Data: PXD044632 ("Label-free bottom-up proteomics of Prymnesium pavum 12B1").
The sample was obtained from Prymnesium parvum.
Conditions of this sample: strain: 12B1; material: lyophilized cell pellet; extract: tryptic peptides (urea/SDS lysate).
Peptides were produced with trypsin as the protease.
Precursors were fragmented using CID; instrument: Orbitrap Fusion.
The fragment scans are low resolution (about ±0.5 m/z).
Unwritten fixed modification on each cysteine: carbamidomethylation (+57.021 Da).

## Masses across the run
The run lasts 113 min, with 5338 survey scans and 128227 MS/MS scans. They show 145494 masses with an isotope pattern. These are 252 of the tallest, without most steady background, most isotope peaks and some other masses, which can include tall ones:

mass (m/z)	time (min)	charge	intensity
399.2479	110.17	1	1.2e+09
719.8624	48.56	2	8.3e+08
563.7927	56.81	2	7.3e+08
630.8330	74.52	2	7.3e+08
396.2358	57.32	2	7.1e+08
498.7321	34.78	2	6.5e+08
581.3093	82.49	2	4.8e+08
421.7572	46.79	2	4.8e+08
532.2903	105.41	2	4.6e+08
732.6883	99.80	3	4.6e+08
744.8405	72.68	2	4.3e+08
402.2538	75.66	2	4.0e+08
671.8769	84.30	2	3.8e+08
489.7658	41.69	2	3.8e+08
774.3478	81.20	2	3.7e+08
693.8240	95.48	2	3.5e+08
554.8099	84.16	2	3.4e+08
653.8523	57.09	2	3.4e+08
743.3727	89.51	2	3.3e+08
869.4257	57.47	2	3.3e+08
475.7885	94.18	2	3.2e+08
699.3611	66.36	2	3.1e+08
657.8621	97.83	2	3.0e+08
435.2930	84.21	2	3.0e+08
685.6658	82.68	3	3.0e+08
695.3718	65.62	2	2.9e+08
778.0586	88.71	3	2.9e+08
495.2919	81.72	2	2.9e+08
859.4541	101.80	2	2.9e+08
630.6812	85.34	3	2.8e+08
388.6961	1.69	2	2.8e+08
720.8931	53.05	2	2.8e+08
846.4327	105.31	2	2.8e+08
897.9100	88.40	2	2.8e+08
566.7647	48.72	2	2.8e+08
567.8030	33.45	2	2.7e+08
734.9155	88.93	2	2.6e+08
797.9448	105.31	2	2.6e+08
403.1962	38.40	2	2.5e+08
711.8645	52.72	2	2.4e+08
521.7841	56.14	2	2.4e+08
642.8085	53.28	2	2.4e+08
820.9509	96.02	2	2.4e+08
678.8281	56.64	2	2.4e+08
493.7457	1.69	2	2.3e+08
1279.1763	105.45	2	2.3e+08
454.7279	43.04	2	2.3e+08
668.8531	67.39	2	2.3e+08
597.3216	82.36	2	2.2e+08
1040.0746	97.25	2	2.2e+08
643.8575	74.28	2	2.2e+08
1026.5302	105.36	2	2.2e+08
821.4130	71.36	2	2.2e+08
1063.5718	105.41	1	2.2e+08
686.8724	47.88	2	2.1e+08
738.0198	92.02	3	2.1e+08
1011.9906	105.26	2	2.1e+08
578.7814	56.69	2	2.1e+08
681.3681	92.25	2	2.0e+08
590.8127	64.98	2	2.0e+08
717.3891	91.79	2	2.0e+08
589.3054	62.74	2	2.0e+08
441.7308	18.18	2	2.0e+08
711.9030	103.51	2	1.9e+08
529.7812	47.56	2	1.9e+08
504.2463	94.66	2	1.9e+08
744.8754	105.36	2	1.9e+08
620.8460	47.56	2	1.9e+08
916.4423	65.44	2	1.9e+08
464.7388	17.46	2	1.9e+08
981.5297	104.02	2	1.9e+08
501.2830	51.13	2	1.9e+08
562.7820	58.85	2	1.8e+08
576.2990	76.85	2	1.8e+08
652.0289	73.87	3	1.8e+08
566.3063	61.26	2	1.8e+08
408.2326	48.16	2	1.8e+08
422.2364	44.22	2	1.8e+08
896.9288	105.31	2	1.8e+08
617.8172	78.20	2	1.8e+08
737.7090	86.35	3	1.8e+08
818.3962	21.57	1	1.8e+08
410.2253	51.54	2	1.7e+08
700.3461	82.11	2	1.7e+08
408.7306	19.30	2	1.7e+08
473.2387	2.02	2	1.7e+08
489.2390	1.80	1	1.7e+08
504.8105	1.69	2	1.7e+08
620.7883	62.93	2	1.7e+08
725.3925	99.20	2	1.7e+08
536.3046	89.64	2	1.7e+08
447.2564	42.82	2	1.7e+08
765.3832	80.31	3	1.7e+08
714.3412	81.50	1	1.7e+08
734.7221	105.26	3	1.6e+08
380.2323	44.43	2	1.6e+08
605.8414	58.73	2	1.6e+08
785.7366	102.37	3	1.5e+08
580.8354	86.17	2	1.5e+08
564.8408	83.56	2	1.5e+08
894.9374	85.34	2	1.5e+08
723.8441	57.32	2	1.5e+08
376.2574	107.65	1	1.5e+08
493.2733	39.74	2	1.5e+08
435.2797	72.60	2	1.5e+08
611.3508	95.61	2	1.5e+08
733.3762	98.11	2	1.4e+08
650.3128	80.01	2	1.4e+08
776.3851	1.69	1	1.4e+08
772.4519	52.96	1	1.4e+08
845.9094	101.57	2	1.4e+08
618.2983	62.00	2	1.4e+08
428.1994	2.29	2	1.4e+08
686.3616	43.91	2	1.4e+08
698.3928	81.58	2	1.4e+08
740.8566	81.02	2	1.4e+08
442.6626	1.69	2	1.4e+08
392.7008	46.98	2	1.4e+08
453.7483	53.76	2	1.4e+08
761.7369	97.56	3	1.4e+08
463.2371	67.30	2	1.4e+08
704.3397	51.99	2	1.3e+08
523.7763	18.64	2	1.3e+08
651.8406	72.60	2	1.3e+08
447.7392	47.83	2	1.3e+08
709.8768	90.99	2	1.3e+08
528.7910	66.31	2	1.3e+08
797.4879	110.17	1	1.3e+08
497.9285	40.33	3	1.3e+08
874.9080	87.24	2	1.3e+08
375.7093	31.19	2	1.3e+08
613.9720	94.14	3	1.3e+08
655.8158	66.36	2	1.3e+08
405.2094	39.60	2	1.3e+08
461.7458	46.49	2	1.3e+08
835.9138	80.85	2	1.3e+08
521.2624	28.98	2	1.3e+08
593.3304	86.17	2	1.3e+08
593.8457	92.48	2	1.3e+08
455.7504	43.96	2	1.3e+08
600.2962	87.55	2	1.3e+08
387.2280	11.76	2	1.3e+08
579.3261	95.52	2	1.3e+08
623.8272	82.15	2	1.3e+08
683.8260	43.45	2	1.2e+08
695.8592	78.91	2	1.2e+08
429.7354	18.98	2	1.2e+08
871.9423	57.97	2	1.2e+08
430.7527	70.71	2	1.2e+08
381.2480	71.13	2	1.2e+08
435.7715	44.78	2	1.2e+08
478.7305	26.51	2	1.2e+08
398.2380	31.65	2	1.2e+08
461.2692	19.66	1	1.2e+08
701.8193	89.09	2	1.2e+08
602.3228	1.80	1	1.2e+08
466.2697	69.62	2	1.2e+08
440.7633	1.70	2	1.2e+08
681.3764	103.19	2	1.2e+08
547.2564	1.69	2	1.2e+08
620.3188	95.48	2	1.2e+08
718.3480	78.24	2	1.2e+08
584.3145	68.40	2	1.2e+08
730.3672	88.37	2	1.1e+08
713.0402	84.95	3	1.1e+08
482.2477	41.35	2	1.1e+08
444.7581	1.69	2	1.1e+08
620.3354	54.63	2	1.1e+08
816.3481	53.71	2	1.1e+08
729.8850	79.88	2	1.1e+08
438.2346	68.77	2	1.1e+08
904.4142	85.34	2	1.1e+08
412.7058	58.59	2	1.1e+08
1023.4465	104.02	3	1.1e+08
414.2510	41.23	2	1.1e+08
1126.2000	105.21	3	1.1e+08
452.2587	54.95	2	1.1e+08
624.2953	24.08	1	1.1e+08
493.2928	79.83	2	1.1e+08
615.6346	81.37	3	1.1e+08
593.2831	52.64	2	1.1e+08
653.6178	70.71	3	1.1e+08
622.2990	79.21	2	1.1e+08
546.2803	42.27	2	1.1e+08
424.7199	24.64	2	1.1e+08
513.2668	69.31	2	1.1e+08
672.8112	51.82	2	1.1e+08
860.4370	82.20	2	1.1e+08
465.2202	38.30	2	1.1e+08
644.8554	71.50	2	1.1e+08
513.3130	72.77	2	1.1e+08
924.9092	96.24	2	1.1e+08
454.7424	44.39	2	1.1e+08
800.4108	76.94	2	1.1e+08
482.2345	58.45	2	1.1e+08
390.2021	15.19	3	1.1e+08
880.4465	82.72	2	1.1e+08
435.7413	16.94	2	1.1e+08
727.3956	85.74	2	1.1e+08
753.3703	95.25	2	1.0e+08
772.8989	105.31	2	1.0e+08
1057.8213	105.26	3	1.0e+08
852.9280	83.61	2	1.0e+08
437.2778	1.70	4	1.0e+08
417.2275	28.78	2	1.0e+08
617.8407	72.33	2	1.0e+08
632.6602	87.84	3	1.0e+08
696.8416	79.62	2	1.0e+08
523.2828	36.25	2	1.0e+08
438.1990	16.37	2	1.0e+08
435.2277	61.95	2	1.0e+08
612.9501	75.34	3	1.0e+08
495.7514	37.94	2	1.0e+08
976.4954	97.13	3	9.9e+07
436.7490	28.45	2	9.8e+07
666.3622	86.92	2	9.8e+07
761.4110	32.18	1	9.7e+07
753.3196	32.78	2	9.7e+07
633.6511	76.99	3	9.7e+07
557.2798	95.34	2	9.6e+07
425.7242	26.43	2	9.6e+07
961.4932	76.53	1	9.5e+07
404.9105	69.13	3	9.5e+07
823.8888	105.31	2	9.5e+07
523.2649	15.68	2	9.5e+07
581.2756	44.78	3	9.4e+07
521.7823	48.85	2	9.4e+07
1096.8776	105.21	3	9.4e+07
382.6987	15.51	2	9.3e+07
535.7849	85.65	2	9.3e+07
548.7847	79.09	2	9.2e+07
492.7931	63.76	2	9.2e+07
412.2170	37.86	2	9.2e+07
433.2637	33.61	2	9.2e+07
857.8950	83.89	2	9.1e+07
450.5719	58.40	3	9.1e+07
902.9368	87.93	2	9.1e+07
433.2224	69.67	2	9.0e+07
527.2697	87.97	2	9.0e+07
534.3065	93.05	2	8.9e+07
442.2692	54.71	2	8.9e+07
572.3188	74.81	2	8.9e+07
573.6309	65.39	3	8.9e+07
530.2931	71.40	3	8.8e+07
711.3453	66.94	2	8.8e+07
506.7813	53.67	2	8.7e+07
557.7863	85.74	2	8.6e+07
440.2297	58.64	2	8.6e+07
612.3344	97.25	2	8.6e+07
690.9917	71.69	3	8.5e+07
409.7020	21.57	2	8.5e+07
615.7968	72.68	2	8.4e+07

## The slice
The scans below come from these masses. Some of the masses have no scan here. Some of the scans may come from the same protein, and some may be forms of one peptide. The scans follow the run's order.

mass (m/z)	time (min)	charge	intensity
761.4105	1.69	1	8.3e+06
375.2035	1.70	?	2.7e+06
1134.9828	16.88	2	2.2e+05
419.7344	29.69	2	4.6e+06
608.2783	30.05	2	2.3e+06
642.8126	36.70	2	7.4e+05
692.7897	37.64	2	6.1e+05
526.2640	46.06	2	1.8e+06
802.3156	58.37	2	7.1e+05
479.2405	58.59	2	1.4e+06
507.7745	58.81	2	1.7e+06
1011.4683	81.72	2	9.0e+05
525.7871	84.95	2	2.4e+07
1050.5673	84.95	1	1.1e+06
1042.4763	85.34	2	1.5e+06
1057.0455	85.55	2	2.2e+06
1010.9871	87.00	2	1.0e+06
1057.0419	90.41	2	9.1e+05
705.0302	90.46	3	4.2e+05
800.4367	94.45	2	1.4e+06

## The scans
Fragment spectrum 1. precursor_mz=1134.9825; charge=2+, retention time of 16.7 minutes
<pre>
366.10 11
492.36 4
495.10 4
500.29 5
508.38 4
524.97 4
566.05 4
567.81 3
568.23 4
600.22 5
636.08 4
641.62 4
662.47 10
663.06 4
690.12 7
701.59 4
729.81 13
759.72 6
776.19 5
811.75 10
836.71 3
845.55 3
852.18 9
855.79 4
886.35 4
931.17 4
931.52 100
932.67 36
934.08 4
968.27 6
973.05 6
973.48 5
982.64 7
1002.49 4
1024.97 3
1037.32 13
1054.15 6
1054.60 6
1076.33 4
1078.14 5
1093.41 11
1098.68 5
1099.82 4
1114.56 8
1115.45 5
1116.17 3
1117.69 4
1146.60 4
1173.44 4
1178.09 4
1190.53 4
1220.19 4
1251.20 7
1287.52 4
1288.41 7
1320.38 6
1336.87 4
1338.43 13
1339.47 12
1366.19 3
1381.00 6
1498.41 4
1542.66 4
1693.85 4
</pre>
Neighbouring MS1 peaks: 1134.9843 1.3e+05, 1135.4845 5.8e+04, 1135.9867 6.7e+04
Sequences that fit: no confident match

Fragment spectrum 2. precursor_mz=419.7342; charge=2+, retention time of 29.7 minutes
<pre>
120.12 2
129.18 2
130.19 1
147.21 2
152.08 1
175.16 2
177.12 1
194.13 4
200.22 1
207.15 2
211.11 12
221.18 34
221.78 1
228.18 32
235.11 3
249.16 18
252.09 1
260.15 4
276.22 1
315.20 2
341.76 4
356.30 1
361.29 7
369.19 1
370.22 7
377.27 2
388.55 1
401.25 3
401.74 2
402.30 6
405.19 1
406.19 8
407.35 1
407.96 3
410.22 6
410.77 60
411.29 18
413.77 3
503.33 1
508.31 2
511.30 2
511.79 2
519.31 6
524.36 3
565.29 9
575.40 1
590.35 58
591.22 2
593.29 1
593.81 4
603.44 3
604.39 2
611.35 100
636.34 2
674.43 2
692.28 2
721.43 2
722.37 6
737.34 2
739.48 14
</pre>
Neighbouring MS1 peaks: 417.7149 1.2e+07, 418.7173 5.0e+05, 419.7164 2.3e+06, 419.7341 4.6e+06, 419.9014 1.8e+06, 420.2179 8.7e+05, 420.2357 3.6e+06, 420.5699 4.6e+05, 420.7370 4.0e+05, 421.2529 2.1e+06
Sequences that fit:
#1 VQSYTLK: almost certain, 99%
Peak labels: 147.21 y1, 211.11 b2-NH3, 228.18 b2, 260.15 y2, 315.20 b3, 361.29 y3, 370.22 y6^2, 410.77 precursor-H2O^2, 524.36 y4, 611.35 y5, 722.37 y6-NH3, 739.48 y6

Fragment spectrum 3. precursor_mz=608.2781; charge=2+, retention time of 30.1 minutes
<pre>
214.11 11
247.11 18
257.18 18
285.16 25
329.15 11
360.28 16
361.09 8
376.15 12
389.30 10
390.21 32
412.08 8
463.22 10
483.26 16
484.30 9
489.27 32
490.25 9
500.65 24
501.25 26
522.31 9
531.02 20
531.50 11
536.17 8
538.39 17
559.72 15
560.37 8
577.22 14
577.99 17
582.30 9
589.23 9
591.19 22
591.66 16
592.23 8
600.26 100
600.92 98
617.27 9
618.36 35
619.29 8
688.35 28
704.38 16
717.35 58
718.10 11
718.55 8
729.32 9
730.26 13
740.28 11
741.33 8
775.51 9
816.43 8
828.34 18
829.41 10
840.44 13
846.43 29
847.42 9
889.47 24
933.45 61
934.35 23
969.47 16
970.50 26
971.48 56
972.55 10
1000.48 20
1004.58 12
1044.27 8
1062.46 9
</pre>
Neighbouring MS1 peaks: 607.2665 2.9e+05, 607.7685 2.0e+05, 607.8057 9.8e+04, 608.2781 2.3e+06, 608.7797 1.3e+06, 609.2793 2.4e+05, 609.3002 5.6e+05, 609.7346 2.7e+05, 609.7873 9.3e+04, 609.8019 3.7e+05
Sequences that fit: unknown

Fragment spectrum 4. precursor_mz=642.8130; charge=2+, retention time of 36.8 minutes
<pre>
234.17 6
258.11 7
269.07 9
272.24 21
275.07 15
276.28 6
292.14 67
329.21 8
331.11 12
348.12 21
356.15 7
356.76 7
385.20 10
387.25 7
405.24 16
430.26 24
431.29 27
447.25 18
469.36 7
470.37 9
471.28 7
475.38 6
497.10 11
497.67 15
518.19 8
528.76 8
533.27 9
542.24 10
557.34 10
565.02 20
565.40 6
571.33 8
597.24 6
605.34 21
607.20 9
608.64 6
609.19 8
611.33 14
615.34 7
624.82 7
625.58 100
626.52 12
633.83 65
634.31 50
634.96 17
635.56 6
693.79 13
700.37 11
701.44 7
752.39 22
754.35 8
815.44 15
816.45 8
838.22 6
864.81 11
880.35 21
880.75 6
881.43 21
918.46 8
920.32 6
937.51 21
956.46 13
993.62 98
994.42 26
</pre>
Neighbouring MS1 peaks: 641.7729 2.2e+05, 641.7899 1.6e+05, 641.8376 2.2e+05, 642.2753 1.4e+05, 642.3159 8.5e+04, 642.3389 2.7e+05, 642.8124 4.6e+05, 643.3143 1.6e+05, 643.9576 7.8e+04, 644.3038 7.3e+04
Sequences that fit:
#1 YQLQM(ox)SAVNSK: almost certain, 99%
Peak labels: 234.17 y2, 275.07 b2-NH3, 292.14 b2, 348.12 y3, 387.25 b3-H2O, 405.24 b3, 430.26 y4-NH3, 447.25 y4, 518.19 y5, 533.27 b4, 605.34 y6, 633.83 precursor-H2O^2, 752.39 y7, 880.35 y8, 937.51 b8, 993.62 y9

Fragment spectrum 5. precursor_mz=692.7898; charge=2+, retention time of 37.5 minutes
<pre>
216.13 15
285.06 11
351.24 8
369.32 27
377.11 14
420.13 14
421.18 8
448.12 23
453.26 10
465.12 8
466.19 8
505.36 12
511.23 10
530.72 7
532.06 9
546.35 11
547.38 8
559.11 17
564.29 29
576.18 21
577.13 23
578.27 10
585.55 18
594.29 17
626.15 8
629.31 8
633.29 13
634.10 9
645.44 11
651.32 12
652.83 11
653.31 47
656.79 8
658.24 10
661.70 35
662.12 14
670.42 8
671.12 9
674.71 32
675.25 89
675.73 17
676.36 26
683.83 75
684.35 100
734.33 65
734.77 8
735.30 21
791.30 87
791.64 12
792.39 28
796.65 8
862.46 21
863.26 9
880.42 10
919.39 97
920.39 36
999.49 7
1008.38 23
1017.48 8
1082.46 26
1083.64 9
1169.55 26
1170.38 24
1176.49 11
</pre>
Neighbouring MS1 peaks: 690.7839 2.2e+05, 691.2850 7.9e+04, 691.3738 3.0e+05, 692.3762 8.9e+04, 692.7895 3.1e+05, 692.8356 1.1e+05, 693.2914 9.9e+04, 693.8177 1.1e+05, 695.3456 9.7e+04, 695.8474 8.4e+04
Sequences that fit:
#1 TNSYGAGPMESDR: almost certain, 99%
Peak labels: 216.13 b2, 285.06 b3-H2O, 377.11 y3, 448.12 b4-H2O, 466.19 b4, 576.18 b6-H2O or y11-H2O^2, 585.55 y11^2, 594.29 b6, 633.29 b7-H2O, 651.32 b7, 683.83 precursor-H2O^2, 734.33 y6, 791.30 y7, 862.46 y8, 863.26 y8 isotope, 919.39 y9, 920.39 y9 isotope, 1008.38 b10, 1082.46 y10, 1083.64 y10 isotope, 1169.55 y11, 1170.38 y11 isotope

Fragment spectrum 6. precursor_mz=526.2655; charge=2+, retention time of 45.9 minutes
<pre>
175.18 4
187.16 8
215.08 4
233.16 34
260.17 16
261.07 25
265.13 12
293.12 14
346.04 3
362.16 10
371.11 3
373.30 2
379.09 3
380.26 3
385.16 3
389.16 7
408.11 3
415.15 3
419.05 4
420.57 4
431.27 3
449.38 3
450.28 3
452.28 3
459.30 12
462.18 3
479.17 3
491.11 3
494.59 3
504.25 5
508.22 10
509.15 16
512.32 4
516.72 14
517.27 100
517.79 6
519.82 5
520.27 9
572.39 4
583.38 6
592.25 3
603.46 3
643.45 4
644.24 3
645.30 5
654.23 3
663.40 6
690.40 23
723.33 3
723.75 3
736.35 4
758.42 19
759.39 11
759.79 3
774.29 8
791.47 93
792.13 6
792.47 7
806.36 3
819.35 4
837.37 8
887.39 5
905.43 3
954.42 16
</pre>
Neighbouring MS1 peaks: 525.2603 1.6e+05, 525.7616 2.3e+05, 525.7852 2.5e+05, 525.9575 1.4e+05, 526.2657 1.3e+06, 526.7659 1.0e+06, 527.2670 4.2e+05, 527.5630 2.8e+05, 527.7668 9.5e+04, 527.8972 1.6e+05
Sequences that fit: no confident match

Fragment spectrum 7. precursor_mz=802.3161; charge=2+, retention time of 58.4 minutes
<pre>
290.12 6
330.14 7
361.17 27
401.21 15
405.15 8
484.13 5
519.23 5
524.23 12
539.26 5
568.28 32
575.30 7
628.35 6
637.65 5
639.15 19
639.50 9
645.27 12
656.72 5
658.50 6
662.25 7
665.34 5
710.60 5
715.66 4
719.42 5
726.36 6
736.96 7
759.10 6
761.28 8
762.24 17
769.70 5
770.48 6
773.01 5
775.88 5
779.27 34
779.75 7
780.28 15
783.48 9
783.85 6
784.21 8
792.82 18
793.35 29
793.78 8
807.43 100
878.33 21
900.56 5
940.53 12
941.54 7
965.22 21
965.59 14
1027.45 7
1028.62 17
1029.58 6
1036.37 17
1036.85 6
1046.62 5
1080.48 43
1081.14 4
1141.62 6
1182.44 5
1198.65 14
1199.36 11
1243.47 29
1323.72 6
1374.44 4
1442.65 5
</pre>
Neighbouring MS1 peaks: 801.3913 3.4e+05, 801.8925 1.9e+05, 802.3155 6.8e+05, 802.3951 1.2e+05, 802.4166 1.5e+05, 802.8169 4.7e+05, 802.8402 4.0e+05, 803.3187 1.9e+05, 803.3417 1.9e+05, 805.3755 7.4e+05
Sequences that fit:
#1 NDMYDSAPAAYDDR: almost certain, 99%
Peak labels: 290.12 y2, 361.17 b3, 405.15 y3, 524.23 b4, 568.28 y4, 639.15 b5 or y5, 726.36 b6, 779.27 b7-H2O, 793.35 precursor-H2O^2, 807.43 y7, 878.33 y8, 965.22 b9 or y9, 1036.37 b10, 1080.48 y10, 1182.44 b11-NH3, 1199.36 b11, 1243.47 y11, 1374.44 y12

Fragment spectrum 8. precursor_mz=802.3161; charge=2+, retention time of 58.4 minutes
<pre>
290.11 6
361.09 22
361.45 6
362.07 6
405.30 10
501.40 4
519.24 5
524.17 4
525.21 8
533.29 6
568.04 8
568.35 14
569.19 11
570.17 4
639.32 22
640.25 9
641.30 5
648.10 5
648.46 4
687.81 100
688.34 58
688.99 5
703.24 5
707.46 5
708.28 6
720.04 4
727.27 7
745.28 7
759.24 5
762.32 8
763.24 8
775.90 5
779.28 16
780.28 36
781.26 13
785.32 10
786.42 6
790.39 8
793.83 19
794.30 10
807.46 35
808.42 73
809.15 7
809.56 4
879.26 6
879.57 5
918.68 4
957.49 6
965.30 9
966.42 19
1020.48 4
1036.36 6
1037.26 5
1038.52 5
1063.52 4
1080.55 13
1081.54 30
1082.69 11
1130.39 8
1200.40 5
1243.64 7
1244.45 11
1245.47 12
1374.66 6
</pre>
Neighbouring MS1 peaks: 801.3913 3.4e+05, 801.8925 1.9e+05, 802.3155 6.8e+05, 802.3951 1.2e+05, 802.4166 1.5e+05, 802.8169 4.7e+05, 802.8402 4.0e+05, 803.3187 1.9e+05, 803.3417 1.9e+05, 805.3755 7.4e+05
Same precursor as scan 7 and at about the same time. Recurring here: that scan's b10, y2, y3, y4, y7, y10, y11 and y12.
Sequences that fit:
#1 NDMYDSAPAAYDDR: almost certain, 99%
Peak labels: 290.11 y2, 361.09 b3, 405.30 y3, 524.17 b4, 568.35 y4, 639.32 b5 or y5, 687.81 y12^2, 708.28 b6-H2O, 779.28 b7-H2O, 780.28 b7-NH3, 781.26 b7-NH3 isotope, 790.39 y7-NH3, 807.46 y7, 965.30 b9, 1036.36 b10, 1063.52 y10-NH3, 1080.55 y10, 1243.64 y11, 1374.66 y12

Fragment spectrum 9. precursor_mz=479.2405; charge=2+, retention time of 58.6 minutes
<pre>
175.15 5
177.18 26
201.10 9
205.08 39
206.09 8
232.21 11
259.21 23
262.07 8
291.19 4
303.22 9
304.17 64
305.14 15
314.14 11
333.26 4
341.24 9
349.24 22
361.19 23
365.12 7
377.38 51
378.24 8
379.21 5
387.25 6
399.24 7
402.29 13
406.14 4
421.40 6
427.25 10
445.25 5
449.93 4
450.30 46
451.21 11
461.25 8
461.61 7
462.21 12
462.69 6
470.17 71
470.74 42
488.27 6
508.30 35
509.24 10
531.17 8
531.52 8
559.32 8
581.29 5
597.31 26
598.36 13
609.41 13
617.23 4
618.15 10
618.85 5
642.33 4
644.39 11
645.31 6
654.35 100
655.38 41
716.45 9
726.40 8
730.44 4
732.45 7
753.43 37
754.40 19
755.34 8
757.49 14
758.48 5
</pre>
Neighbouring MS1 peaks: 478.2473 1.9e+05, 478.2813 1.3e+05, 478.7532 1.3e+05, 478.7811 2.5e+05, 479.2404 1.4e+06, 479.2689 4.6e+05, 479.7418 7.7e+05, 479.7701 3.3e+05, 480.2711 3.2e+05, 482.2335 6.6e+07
Sequences that fit:
#1 GFVGFTSSR: almost certain, 99%
Peak labels: 175.15 y1, 177.18 a2, 205.08 b2, 262.07 y2, 304.17 b3, 333.26 a4, 349.24 y3, 361.19 b4, 377.38 y7^2, 450.30 y4, 451.21 y4 isotope, 470.17 precursor-H2O^2, 508.30 b5, 509.24 b5 isotope, 597.31 y5, 598.36 y5 isotope, 609.41 b6, 654.35 y6, 655.38 y6 isotope, 753.43 y7, 754.40 y7 isotope

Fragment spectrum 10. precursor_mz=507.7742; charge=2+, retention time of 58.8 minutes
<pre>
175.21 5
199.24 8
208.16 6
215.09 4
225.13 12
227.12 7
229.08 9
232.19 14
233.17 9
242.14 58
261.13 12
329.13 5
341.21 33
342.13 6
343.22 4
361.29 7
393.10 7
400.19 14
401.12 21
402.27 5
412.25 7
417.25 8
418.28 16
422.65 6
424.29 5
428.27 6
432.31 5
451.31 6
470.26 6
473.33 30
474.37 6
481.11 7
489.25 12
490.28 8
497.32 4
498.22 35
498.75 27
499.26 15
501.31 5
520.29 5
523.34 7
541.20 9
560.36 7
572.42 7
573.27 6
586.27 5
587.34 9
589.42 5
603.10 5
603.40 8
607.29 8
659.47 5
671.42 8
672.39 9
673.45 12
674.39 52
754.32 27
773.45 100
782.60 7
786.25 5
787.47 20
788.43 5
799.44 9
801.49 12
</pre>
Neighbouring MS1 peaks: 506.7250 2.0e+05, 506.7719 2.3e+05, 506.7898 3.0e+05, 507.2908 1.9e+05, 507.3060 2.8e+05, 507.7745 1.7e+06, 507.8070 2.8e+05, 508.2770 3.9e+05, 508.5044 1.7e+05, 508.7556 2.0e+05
Sequences that fit:
#1 LQVANAWGR: almost certain, 99%
Peak labels: 175.21 y1, 225.13 b2-NH3, 232.19 y2, 242.14 b2, 341.21 b3, 400.19 y3-H2O, 412.25 b4, 418.28 y3, 451.31 y8^2, 489.25 y4, 498.75 precursor-H2O^2, 586.27 y5-NH3, 603.40 y5, 674.39 y6, 773.45 y7

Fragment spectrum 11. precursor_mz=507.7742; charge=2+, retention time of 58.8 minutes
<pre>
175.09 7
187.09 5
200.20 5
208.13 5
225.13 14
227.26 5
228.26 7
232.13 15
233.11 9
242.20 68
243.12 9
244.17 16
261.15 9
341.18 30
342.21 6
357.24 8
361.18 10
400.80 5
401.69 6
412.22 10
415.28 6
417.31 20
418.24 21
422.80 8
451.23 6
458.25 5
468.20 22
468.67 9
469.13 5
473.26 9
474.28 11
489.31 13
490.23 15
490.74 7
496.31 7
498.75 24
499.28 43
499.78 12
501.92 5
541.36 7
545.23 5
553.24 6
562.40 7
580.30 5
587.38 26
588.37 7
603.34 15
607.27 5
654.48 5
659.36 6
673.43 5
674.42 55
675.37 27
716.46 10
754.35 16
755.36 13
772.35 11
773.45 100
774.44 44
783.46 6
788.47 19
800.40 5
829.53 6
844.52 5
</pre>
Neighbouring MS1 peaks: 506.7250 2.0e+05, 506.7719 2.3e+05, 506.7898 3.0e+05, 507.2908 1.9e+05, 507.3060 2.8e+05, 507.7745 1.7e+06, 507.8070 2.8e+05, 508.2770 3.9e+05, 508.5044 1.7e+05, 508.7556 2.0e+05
Same precursor as scan 10 and at about the same time. Recurring here: that scan's y1, y2, y3, y4, y5, y6, y7 and y8^2.
Sequences that fit:
#1 LQVANAWGR: almost certain, 99%
Peak labels: 175.09 y1, 225.13 b2-NH3, 232.13 y2, 242.20 b2, 341.18 b3, 412.22 b4, 418.24 y3, 451.23 y8^2, 489.31 y4, 498.75 precursor-H2O^2, 580.30 b6-NH3, 603.34 y5, 674.42 y6, 675.37 y6 isotope, 773.45 y7, 774.44 y7 isotope, 783.46 b7

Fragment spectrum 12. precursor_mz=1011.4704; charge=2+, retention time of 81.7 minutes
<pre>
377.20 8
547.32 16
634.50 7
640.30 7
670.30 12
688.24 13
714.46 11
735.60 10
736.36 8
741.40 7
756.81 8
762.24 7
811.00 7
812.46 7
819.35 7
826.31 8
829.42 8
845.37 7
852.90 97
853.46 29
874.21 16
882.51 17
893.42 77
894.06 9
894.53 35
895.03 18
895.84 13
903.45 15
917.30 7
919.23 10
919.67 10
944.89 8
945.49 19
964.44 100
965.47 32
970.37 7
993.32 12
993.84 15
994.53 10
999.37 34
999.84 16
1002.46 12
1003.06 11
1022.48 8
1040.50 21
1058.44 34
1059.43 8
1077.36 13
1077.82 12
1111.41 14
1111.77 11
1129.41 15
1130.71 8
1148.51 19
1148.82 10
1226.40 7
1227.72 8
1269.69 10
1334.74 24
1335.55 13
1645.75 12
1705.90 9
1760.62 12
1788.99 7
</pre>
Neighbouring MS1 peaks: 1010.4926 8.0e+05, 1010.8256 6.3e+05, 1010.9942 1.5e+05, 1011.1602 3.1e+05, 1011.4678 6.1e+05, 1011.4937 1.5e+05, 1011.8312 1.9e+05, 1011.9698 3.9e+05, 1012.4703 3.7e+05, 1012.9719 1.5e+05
Sequences that fit:
#1 TSEPGSEWALAGTTSAVDSR: almost certain, 99%
Peak labels: 377.20 y3, 547.32 y5, 634.50 y6, 670.30 b7-H2O, 688.24 b7, 819.35 y8-NH3, 852.90 y17^2, 874.21 b8, 893.42 y9, 945.49 b9, 964.44 y10, 965.47 y10 isotope, 1002.46 precursor-H2O^2, 1040.50 b10-H2O, 1058.44 b10, 1077.36 y11, 1111.41 b11-H2O, 1129.41 b11, 1148.51 y12, 1269.69 b13-H2O, 1334.74 y13, 1335.55 y13 isotope, 1645.75 b17, 1760.62 b18

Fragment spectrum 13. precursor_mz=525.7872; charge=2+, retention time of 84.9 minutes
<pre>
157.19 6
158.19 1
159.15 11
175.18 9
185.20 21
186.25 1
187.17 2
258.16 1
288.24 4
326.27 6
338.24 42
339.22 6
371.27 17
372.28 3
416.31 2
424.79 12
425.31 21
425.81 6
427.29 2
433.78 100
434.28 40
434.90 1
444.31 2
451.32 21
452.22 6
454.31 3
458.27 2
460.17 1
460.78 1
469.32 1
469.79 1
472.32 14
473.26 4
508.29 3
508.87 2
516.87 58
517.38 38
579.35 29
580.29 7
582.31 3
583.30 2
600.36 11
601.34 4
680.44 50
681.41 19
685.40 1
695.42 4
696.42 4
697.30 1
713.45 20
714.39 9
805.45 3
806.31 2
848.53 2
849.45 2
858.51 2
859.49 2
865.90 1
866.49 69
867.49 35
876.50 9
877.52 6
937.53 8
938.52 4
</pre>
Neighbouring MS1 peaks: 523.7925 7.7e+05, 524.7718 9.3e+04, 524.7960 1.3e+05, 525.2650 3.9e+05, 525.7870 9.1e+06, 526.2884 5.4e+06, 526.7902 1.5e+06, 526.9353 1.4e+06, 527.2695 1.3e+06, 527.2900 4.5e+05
Sequences that fit:
#1 LAWTQLYR: almost certain, 99%
Peak labels: 159.15 Imm-W, 175.18 y1, 185.20 b2, 338.24 y2, 371.27 b3, 372.28 b3 isotope, 424.79 y6-H2O^2, 433.78 y6^2, 451.32 y3, 452.22 y3 isotope, 454.31 b4-H2O, 472.32 b4, 473.26 b4 isotope, 516.87 precursor-H2O^2, 579.35 y4, 580.29 y4 isotope, 582.31 b5-H2O, 600.36 b5, 601.34 b5 isotope, 680.44 y5, 681.41 y5 isotope, 695.42 b6-H2O, 713.45 b6, 714.39 b6 isotope, 866.49 y6, 867.49 y6 isotope, 876.50 b7, 877.52 b7 isotope, 937.53 y7, 938.52 y7 isotope

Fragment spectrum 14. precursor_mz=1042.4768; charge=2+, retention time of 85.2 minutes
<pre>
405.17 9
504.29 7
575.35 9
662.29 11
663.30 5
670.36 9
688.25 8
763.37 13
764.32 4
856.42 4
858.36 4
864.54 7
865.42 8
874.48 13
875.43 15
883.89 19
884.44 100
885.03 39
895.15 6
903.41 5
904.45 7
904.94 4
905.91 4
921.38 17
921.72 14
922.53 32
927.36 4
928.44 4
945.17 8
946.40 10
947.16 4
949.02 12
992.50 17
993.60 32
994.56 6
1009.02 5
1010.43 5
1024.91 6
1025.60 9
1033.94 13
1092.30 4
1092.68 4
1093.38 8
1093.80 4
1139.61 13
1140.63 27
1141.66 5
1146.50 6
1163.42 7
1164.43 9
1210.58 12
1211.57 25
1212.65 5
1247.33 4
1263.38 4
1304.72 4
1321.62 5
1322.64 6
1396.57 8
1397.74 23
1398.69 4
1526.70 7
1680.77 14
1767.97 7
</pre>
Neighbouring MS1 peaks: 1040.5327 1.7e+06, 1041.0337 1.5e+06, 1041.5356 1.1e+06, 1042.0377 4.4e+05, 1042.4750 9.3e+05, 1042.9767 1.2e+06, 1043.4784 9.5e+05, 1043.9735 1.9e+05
Sequences that fit:
#1 TSEPGSEWAFAGTTSAVETR: almost certain, 99%
Peak labels: 405.17 y3, 504.29 y4, 575.35 y5, 662.29 y6, 663.30 y6 isotope, 670.36 b7-H2O, 688.25 b7, 763.37 y7, 764.32 y7 isotope, 856.42 b8-H2O, 864.54 y8, 874.48 b8, 883.89 y17^2, 903.41 y9-H2O, 904.45 y9-NH3, 921.38 y9, 927.36 b9-H2O, 992.50 y10, 1139.61 y11, 1146.50 b11-NH3, 1163.42 b11, 1210.58 y12, 1321.62 b13, 1396.57 y13

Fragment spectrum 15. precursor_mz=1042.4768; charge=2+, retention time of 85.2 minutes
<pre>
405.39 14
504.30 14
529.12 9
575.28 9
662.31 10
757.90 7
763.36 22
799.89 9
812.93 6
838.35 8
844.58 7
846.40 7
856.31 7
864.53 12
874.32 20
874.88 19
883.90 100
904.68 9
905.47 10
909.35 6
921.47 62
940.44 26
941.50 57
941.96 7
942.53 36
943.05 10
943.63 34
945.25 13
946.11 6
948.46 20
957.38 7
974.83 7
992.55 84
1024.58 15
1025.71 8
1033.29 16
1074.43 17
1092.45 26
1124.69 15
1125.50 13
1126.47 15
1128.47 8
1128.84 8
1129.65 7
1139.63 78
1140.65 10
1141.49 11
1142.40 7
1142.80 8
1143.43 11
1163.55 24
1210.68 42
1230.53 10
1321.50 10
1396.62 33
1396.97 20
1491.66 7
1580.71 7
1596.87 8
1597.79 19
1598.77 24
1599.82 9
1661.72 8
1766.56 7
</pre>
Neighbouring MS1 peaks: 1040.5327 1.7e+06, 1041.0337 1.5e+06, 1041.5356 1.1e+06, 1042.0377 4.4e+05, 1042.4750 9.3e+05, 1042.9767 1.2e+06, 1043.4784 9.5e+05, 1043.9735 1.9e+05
The same precursor as scan 14 and at about the same time. The peaks in common include scan 14's y7, y8, y9, y10, y11, y12, y13 and y17^2.
Sequences that fit:
#1 TSEPGSEWAFAGTTSAVETR: almost certain, 99%
Peak labels: 405.39 y3, 504.30 y4, 575.28 y5, 662.31 y6, 763.36 y7, 856.31 b8-H2O, 864.53 y8, 874.32 b8, 883.90 y17^2, 921.47 y9, 945.25 b9, 946.11 b9 isotope, 948.46 y18^2, 992.55 y10, 1033.29 precursor-H2O^2, 1074.43 b10-H2O, 1092.45 b10, 1139.63 y11, 1140.65 y11 isotope, 1163.55 b11, 1210.68 y12, 1321.50 b13, 1396.62 y13, 1491.66 b15-H2O, 1580.71 b16, 1661.72 b17-H2O

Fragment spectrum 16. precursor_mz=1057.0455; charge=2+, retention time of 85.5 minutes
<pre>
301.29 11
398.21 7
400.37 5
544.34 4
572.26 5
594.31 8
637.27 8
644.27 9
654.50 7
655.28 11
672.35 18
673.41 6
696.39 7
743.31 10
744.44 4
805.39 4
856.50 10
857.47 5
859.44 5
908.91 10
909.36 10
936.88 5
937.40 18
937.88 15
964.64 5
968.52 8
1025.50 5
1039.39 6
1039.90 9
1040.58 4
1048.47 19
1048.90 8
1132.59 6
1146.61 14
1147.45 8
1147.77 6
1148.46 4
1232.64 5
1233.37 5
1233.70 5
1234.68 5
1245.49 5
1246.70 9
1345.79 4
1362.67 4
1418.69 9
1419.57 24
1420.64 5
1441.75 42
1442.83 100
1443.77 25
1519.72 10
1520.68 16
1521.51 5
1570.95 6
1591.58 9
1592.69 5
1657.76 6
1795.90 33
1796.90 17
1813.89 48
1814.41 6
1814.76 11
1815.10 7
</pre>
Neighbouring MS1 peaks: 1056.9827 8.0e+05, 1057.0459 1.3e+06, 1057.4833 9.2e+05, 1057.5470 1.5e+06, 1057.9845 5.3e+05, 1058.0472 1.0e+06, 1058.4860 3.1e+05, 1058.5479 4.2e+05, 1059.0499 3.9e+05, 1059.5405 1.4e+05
Sequences that fit:
#1 GQSLASQPVVDVQTMATVPGK: highly likely, 90%
Peak labels: 301.29 y3, 400.37 y4, 544.34 b6, 572.26 y6, 644.27 a7, 654.50 b7-H2O, 655.28 b7-NH3, 672.35 b7, 673.41 b7 isotope, 964.64 y19^2, 1048.90 precursor-NH3^2, 1146.61 y11, 1147.45 y11 isotope, 1245.49 y12, 1441.75 y14, 1795.90 b18-NH3, 1796.90 b18-NH3 isotope

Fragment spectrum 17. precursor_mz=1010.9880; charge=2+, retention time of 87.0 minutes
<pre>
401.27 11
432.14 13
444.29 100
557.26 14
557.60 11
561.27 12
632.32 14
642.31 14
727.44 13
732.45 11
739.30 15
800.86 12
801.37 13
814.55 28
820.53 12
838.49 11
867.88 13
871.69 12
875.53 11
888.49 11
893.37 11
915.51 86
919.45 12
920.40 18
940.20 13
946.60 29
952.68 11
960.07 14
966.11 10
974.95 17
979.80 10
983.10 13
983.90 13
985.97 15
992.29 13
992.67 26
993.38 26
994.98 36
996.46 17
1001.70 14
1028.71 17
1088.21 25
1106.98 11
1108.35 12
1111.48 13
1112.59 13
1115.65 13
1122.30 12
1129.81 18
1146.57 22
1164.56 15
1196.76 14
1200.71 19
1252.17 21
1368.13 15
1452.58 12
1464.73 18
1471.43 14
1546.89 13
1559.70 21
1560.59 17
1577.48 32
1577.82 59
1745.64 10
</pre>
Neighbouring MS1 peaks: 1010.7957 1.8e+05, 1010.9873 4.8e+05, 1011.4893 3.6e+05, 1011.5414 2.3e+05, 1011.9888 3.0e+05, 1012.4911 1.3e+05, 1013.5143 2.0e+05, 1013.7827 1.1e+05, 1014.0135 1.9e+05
Sequences that fit:
#1 NCVTGCEATITSGLLPATR: almost certain, 99%
Peak labels: 444.29 y4, 557.26 y5, 727.44 y7, 814.55 y8, 915.51 y9, 993.38 b9, 1028.71 y10, 1129.81 y11, 1200.71 y12, 1464.73 b14, 1546.89 y15, 1559.70 b15-H2O, 1560.59 b15-H2O isotope, 1577.82 b15

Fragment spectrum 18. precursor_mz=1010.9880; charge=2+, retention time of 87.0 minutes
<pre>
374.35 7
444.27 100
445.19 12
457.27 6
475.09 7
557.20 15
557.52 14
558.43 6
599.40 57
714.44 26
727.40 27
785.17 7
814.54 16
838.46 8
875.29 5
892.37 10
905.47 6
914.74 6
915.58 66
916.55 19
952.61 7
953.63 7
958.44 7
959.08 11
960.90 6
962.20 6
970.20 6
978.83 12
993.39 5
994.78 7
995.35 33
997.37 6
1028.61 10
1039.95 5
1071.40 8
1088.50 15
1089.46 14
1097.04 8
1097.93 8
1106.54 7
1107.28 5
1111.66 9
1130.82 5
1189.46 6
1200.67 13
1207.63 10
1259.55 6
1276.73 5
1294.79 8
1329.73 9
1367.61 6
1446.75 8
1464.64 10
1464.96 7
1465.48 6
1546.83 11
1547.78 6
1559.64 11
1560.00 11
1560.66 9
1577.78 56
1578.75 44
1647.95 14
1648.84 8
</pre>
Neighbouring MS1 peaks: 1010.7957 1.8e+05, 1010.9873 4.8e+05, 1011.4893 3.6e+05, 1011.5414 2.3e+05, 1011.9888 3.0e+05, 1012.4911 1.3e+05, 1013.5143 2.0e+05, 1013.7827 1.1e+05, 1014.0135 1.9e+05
Same precursor as scan 17 and at about the same time. The peaks in common include scan 17's y4, y5, y7, y8, y9, y10, y12 and y15.
Sequences that fit:
#1 NCVTGCEATITSGLLPATR: almost certain, 99%
Peak labels: 374.35 b3, 444.27 y4, 445.19 y4 isotope, 457.27 b4-H2O, 475.09 b4, 557.52 y5, 558.43 y5 isotope, 727.40 y7, 814.54 y8, 875.29 b8-NH3, 892.37 b8, 915.58 y9, 916.55 y9 isotope, 993.39 b9, 1028.61 y10, 1088.50 b10-H2O, 1106.54 b10, 1111.66 y11-H2O, 1189.46 b11-H2O, 1200.67 y12, 1207.63 b11, 1329.73 y13, 1446.75 b14-H2O, 1464.64 b14, 1546.83 y15, 1547.78 y15 isotope, 1577.78 b15, 1578.75 b15 isotope, 1647.95 y16, 1648.84 y16 isotope

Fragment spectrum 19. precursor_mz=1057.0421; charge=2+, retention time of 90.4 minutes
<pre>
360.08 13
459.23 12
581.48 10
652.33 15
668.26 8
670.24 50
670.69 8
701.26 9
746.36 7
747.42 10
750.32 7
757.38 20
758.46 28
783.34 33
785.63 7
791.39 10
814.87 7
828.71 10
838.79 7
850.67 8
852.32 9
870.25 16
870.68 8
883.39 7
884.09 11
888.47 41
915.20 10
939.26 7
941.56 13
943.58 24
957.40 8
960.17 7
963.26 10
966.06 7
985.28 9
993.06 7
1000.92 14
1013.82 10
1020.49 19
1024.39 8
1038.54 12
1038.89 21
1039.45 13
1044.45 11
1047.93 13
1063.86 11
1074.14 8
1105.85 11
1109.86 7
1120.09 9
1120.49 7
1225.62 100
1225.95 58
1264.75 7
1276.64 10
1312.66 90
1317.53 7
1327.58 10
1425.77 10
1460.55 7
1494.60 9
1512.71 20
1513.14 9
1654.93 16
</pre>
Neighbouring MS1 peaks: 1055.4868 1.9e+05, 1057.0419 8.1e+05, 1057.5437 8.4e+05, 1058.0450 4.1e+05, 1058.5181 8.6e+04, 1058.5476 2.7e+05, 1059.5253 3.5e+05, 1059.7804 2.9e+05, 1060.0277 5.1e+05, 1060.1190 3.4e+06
Sequences that fit:
#1 DSTLALSLSPANGQGEIVNAR: almost certain, 99%
Peak labels: 360.08 y3, 459.23 y4, 670.24 b7-H2O, 701.26 y6, 758.46 y7, 783.34 b8-H2O, 870.68 b9-H2O, 888.47 b9, 943.58 y9, 985.28 b10, 1038.54 b11-H2O, 1047.93 precursor-H2O^2, 1225.62 y12, 1312.66 y13, 1425.77 y14, 1512.71 y15, 1654.93 b17

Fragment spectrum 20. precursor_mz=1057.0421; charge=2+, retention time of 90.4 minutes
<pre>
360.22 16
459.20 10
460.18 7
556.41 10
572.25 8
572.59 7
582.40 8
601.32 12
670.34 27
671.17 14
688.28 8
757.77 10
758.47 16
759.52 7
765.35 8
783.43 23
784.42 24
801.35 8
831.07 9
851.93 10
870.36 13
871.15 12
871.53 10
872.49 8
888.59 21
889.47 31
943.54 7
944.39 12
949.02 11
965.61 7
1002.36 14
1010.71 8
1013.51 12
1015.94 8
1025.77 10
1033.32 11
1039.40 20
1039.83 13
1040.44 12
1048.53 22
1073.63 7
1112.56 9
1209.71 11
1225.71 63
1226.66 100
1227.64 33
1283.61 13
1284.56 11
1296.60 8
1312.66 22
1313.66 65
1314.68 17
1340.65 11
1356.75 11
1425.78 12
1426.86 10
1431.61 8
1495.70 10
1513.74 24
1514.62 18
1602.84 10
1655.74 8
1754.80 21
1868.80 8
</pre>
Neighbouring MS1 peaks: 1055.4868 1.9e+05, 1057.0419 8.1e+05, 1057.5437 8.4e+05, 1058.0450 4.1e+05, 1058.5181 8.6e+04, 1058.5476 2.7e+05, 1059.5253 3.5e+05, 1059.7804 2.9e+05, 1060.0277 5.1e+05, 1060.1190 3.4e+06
The same precursor as scan 19 and at about the same time. Recurring here: scan 19's b9, y3, y4, y7, y9, y12, y13 and y14.
Sequences that fit:
#1 DSTLALSLSPANGQGEIVNAR: almost certain, 99%
Peak labels: 360.22 y3, 459.20 y4, 572.25 y5, 601.32 b6, 670.34 b7-H2O, 671.17 b7-H2O isotope, 688.28 b7, 758.47 y7, 759.52 y7 isotope, 783.43 b8-H2O, 784.42 b8-NH3, 801.35 b8, 888.59 b9, 943.54 y9, 1209.71 b13-H2O, 1225.71 y12, 1312.66 y13, 1425.78 y14, 1426.86 y14 isotope, 1495.70 y15-NH3, 1513.74 a16

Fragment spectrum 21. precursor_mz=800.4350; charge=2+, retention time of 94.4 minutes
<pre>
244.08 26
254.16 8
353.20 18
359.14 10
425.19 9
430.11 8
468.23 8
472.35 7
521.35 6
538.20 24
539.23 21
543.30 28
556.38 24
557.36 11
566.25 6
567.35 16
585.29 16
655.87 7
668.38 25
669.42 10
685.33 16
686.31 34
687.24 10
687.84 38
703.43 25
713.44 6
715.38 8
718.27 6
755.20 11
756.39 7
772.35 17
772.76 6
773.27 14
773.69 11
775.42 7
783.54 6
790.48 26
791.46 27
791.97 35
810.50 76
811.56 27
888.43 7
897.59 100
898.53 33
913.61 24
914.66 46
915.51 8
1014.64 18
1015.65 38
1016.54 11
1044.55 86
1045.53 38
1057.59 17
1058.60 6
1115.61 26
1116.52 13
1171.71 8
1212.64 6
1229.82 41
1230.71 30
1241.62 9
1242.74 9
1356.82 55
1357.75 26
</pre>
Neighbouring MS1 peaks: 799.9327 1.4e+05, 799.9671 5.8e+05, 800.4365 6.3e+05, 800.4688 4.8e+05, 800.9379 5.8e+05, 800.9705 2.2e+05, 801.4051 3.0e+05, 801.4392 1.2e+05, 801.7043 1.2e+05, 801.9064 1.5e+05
Sequences that fit:
#1 GITVNAFSPGLIADPK: almost certain, 99%
Peak labels: 244.08 y2 or a3, 254.16 b3-H2O, 353.20 b4-H2O, 359.14 y3, 468.23 b5-NH3, 538.20 b6-H2O, 543.30 y5, 556.38 b6, 557.36 b6 isotope, 655.87 y13-H2O^2, 685.33 b7-H2O, 686.31 b7-NH3, 687.24 b7-NH3 isotope, 703.43 b7, 713.44 y7, 715.38 y14^2, 772.35 b8-H2O or y15^2, 790.48 b8, 791.46 precursor-H2O^2, 810.50 y8, 811.56 y8 isotope, 897.59 y9, 898.53 y9 isotope, 1044.55 y10, 1045.53 y10 isotope, 1057.59 b11, 1058.60 b11 isotope, 1115.61 y11, 1116.52 y11 isotope, 1212.64 y12-NH3, 1229.82 y12, 1230.71 y12 isotope, 1241.62 b13, 1356.82 b14, 1357.75 b14 isotope

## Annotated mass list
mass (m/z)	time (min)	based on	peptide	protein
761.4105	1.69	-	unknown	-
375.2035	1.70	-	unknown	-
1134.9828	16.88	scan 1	unknown	-
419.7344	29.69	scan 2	VQSYTLK	Fibronectin type-III domain-containing protein (A0AB34ITZ6)
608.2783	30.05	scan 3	unknown	-
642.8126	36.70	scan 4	YQLQM(ox)SAVNSK	Fibronectin type-III domain-containing protein (A0AB34ITZ6)
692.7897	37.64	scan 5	TNSYGAGPMESDR	RRM domain-containing protein (A0AB34JY25)
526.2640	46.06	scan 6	unknown	-
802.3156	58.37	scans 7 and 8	NDMYDSAPAAYDDR	RRM domain-containing protein (A0AB34JY25)
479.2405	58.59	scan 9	GFVGFTSSR	RRM domain-containing protein (A0AB34JY25)
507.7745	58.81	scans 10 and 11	LQVANAWGR	Fibronectin type-III domain-containing protein (A0AB34ITZ6)
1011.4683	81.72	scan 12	TSEPGSEWALAGTTSAVDSR	Fibronectin type-III domain-containing protein (A0AB34ITZ6)
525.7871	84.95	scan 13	LAWTQLYR	Large ribosomal subunit protein eL24-related N-terminal domain-containing protein (A0AB34JCK1)
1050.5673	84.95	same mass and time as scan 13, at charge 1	LAWTQLYR	Large ribosomal subunit protein eL24-related N-terminal domain-containing protein (A0AB34JCK1)
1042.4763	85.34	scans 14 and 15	TSEPGSEWAFAGTTSAVETR	Fibronectin type-III domain-containing protein (A0AB34ITZ6)
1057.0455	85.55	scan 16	GQSLASQPVVDVQTMATVPGK	Fibronectin type-III domain-containing protein (A0AB34ITZ6)
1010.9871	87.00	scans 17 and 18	NCVTGCEATITSGLLPATR	Fibronectin type-III domain-containing protein (A0AB34ITZ6)
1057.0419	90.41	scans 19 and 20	DSTLALSLSPANGQGEIVNAR	Fibronectin type-III domain-containing protein (A0AB34ITZ6)
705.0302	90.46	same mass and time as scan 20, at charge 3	DSTLALSLSPANGQGEIVNAR	Fibronectin type-III domain-containing protein (A0AB34ITZ6)
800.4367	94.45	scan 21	GITVNAFSPGLIADPK	protochlorophyllide reductase (A0AB34K7H8)

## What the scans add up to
- Scans 2, 4, 10, 11, 12, 14, 15, 16, 17, 18, 19 and 20: 8 peptides of Fibronectin type-III domain-containing protein (AB1Y20_008477, A0AB34ITZ6). These scans cover residues 376-382, 1483-1502, 1630-1661, 2293-2312, 2426-2444, 4296-4304 and 4343-4363 of its 4635 residues.
- Scans 5, 7, 8 and 9: 3 peptides of RRM domain-containing protein (AB1Y20_020660, A0AB34JY25). These scans cover residues 68-76, 150-162 and 312-325 of its 370 residues.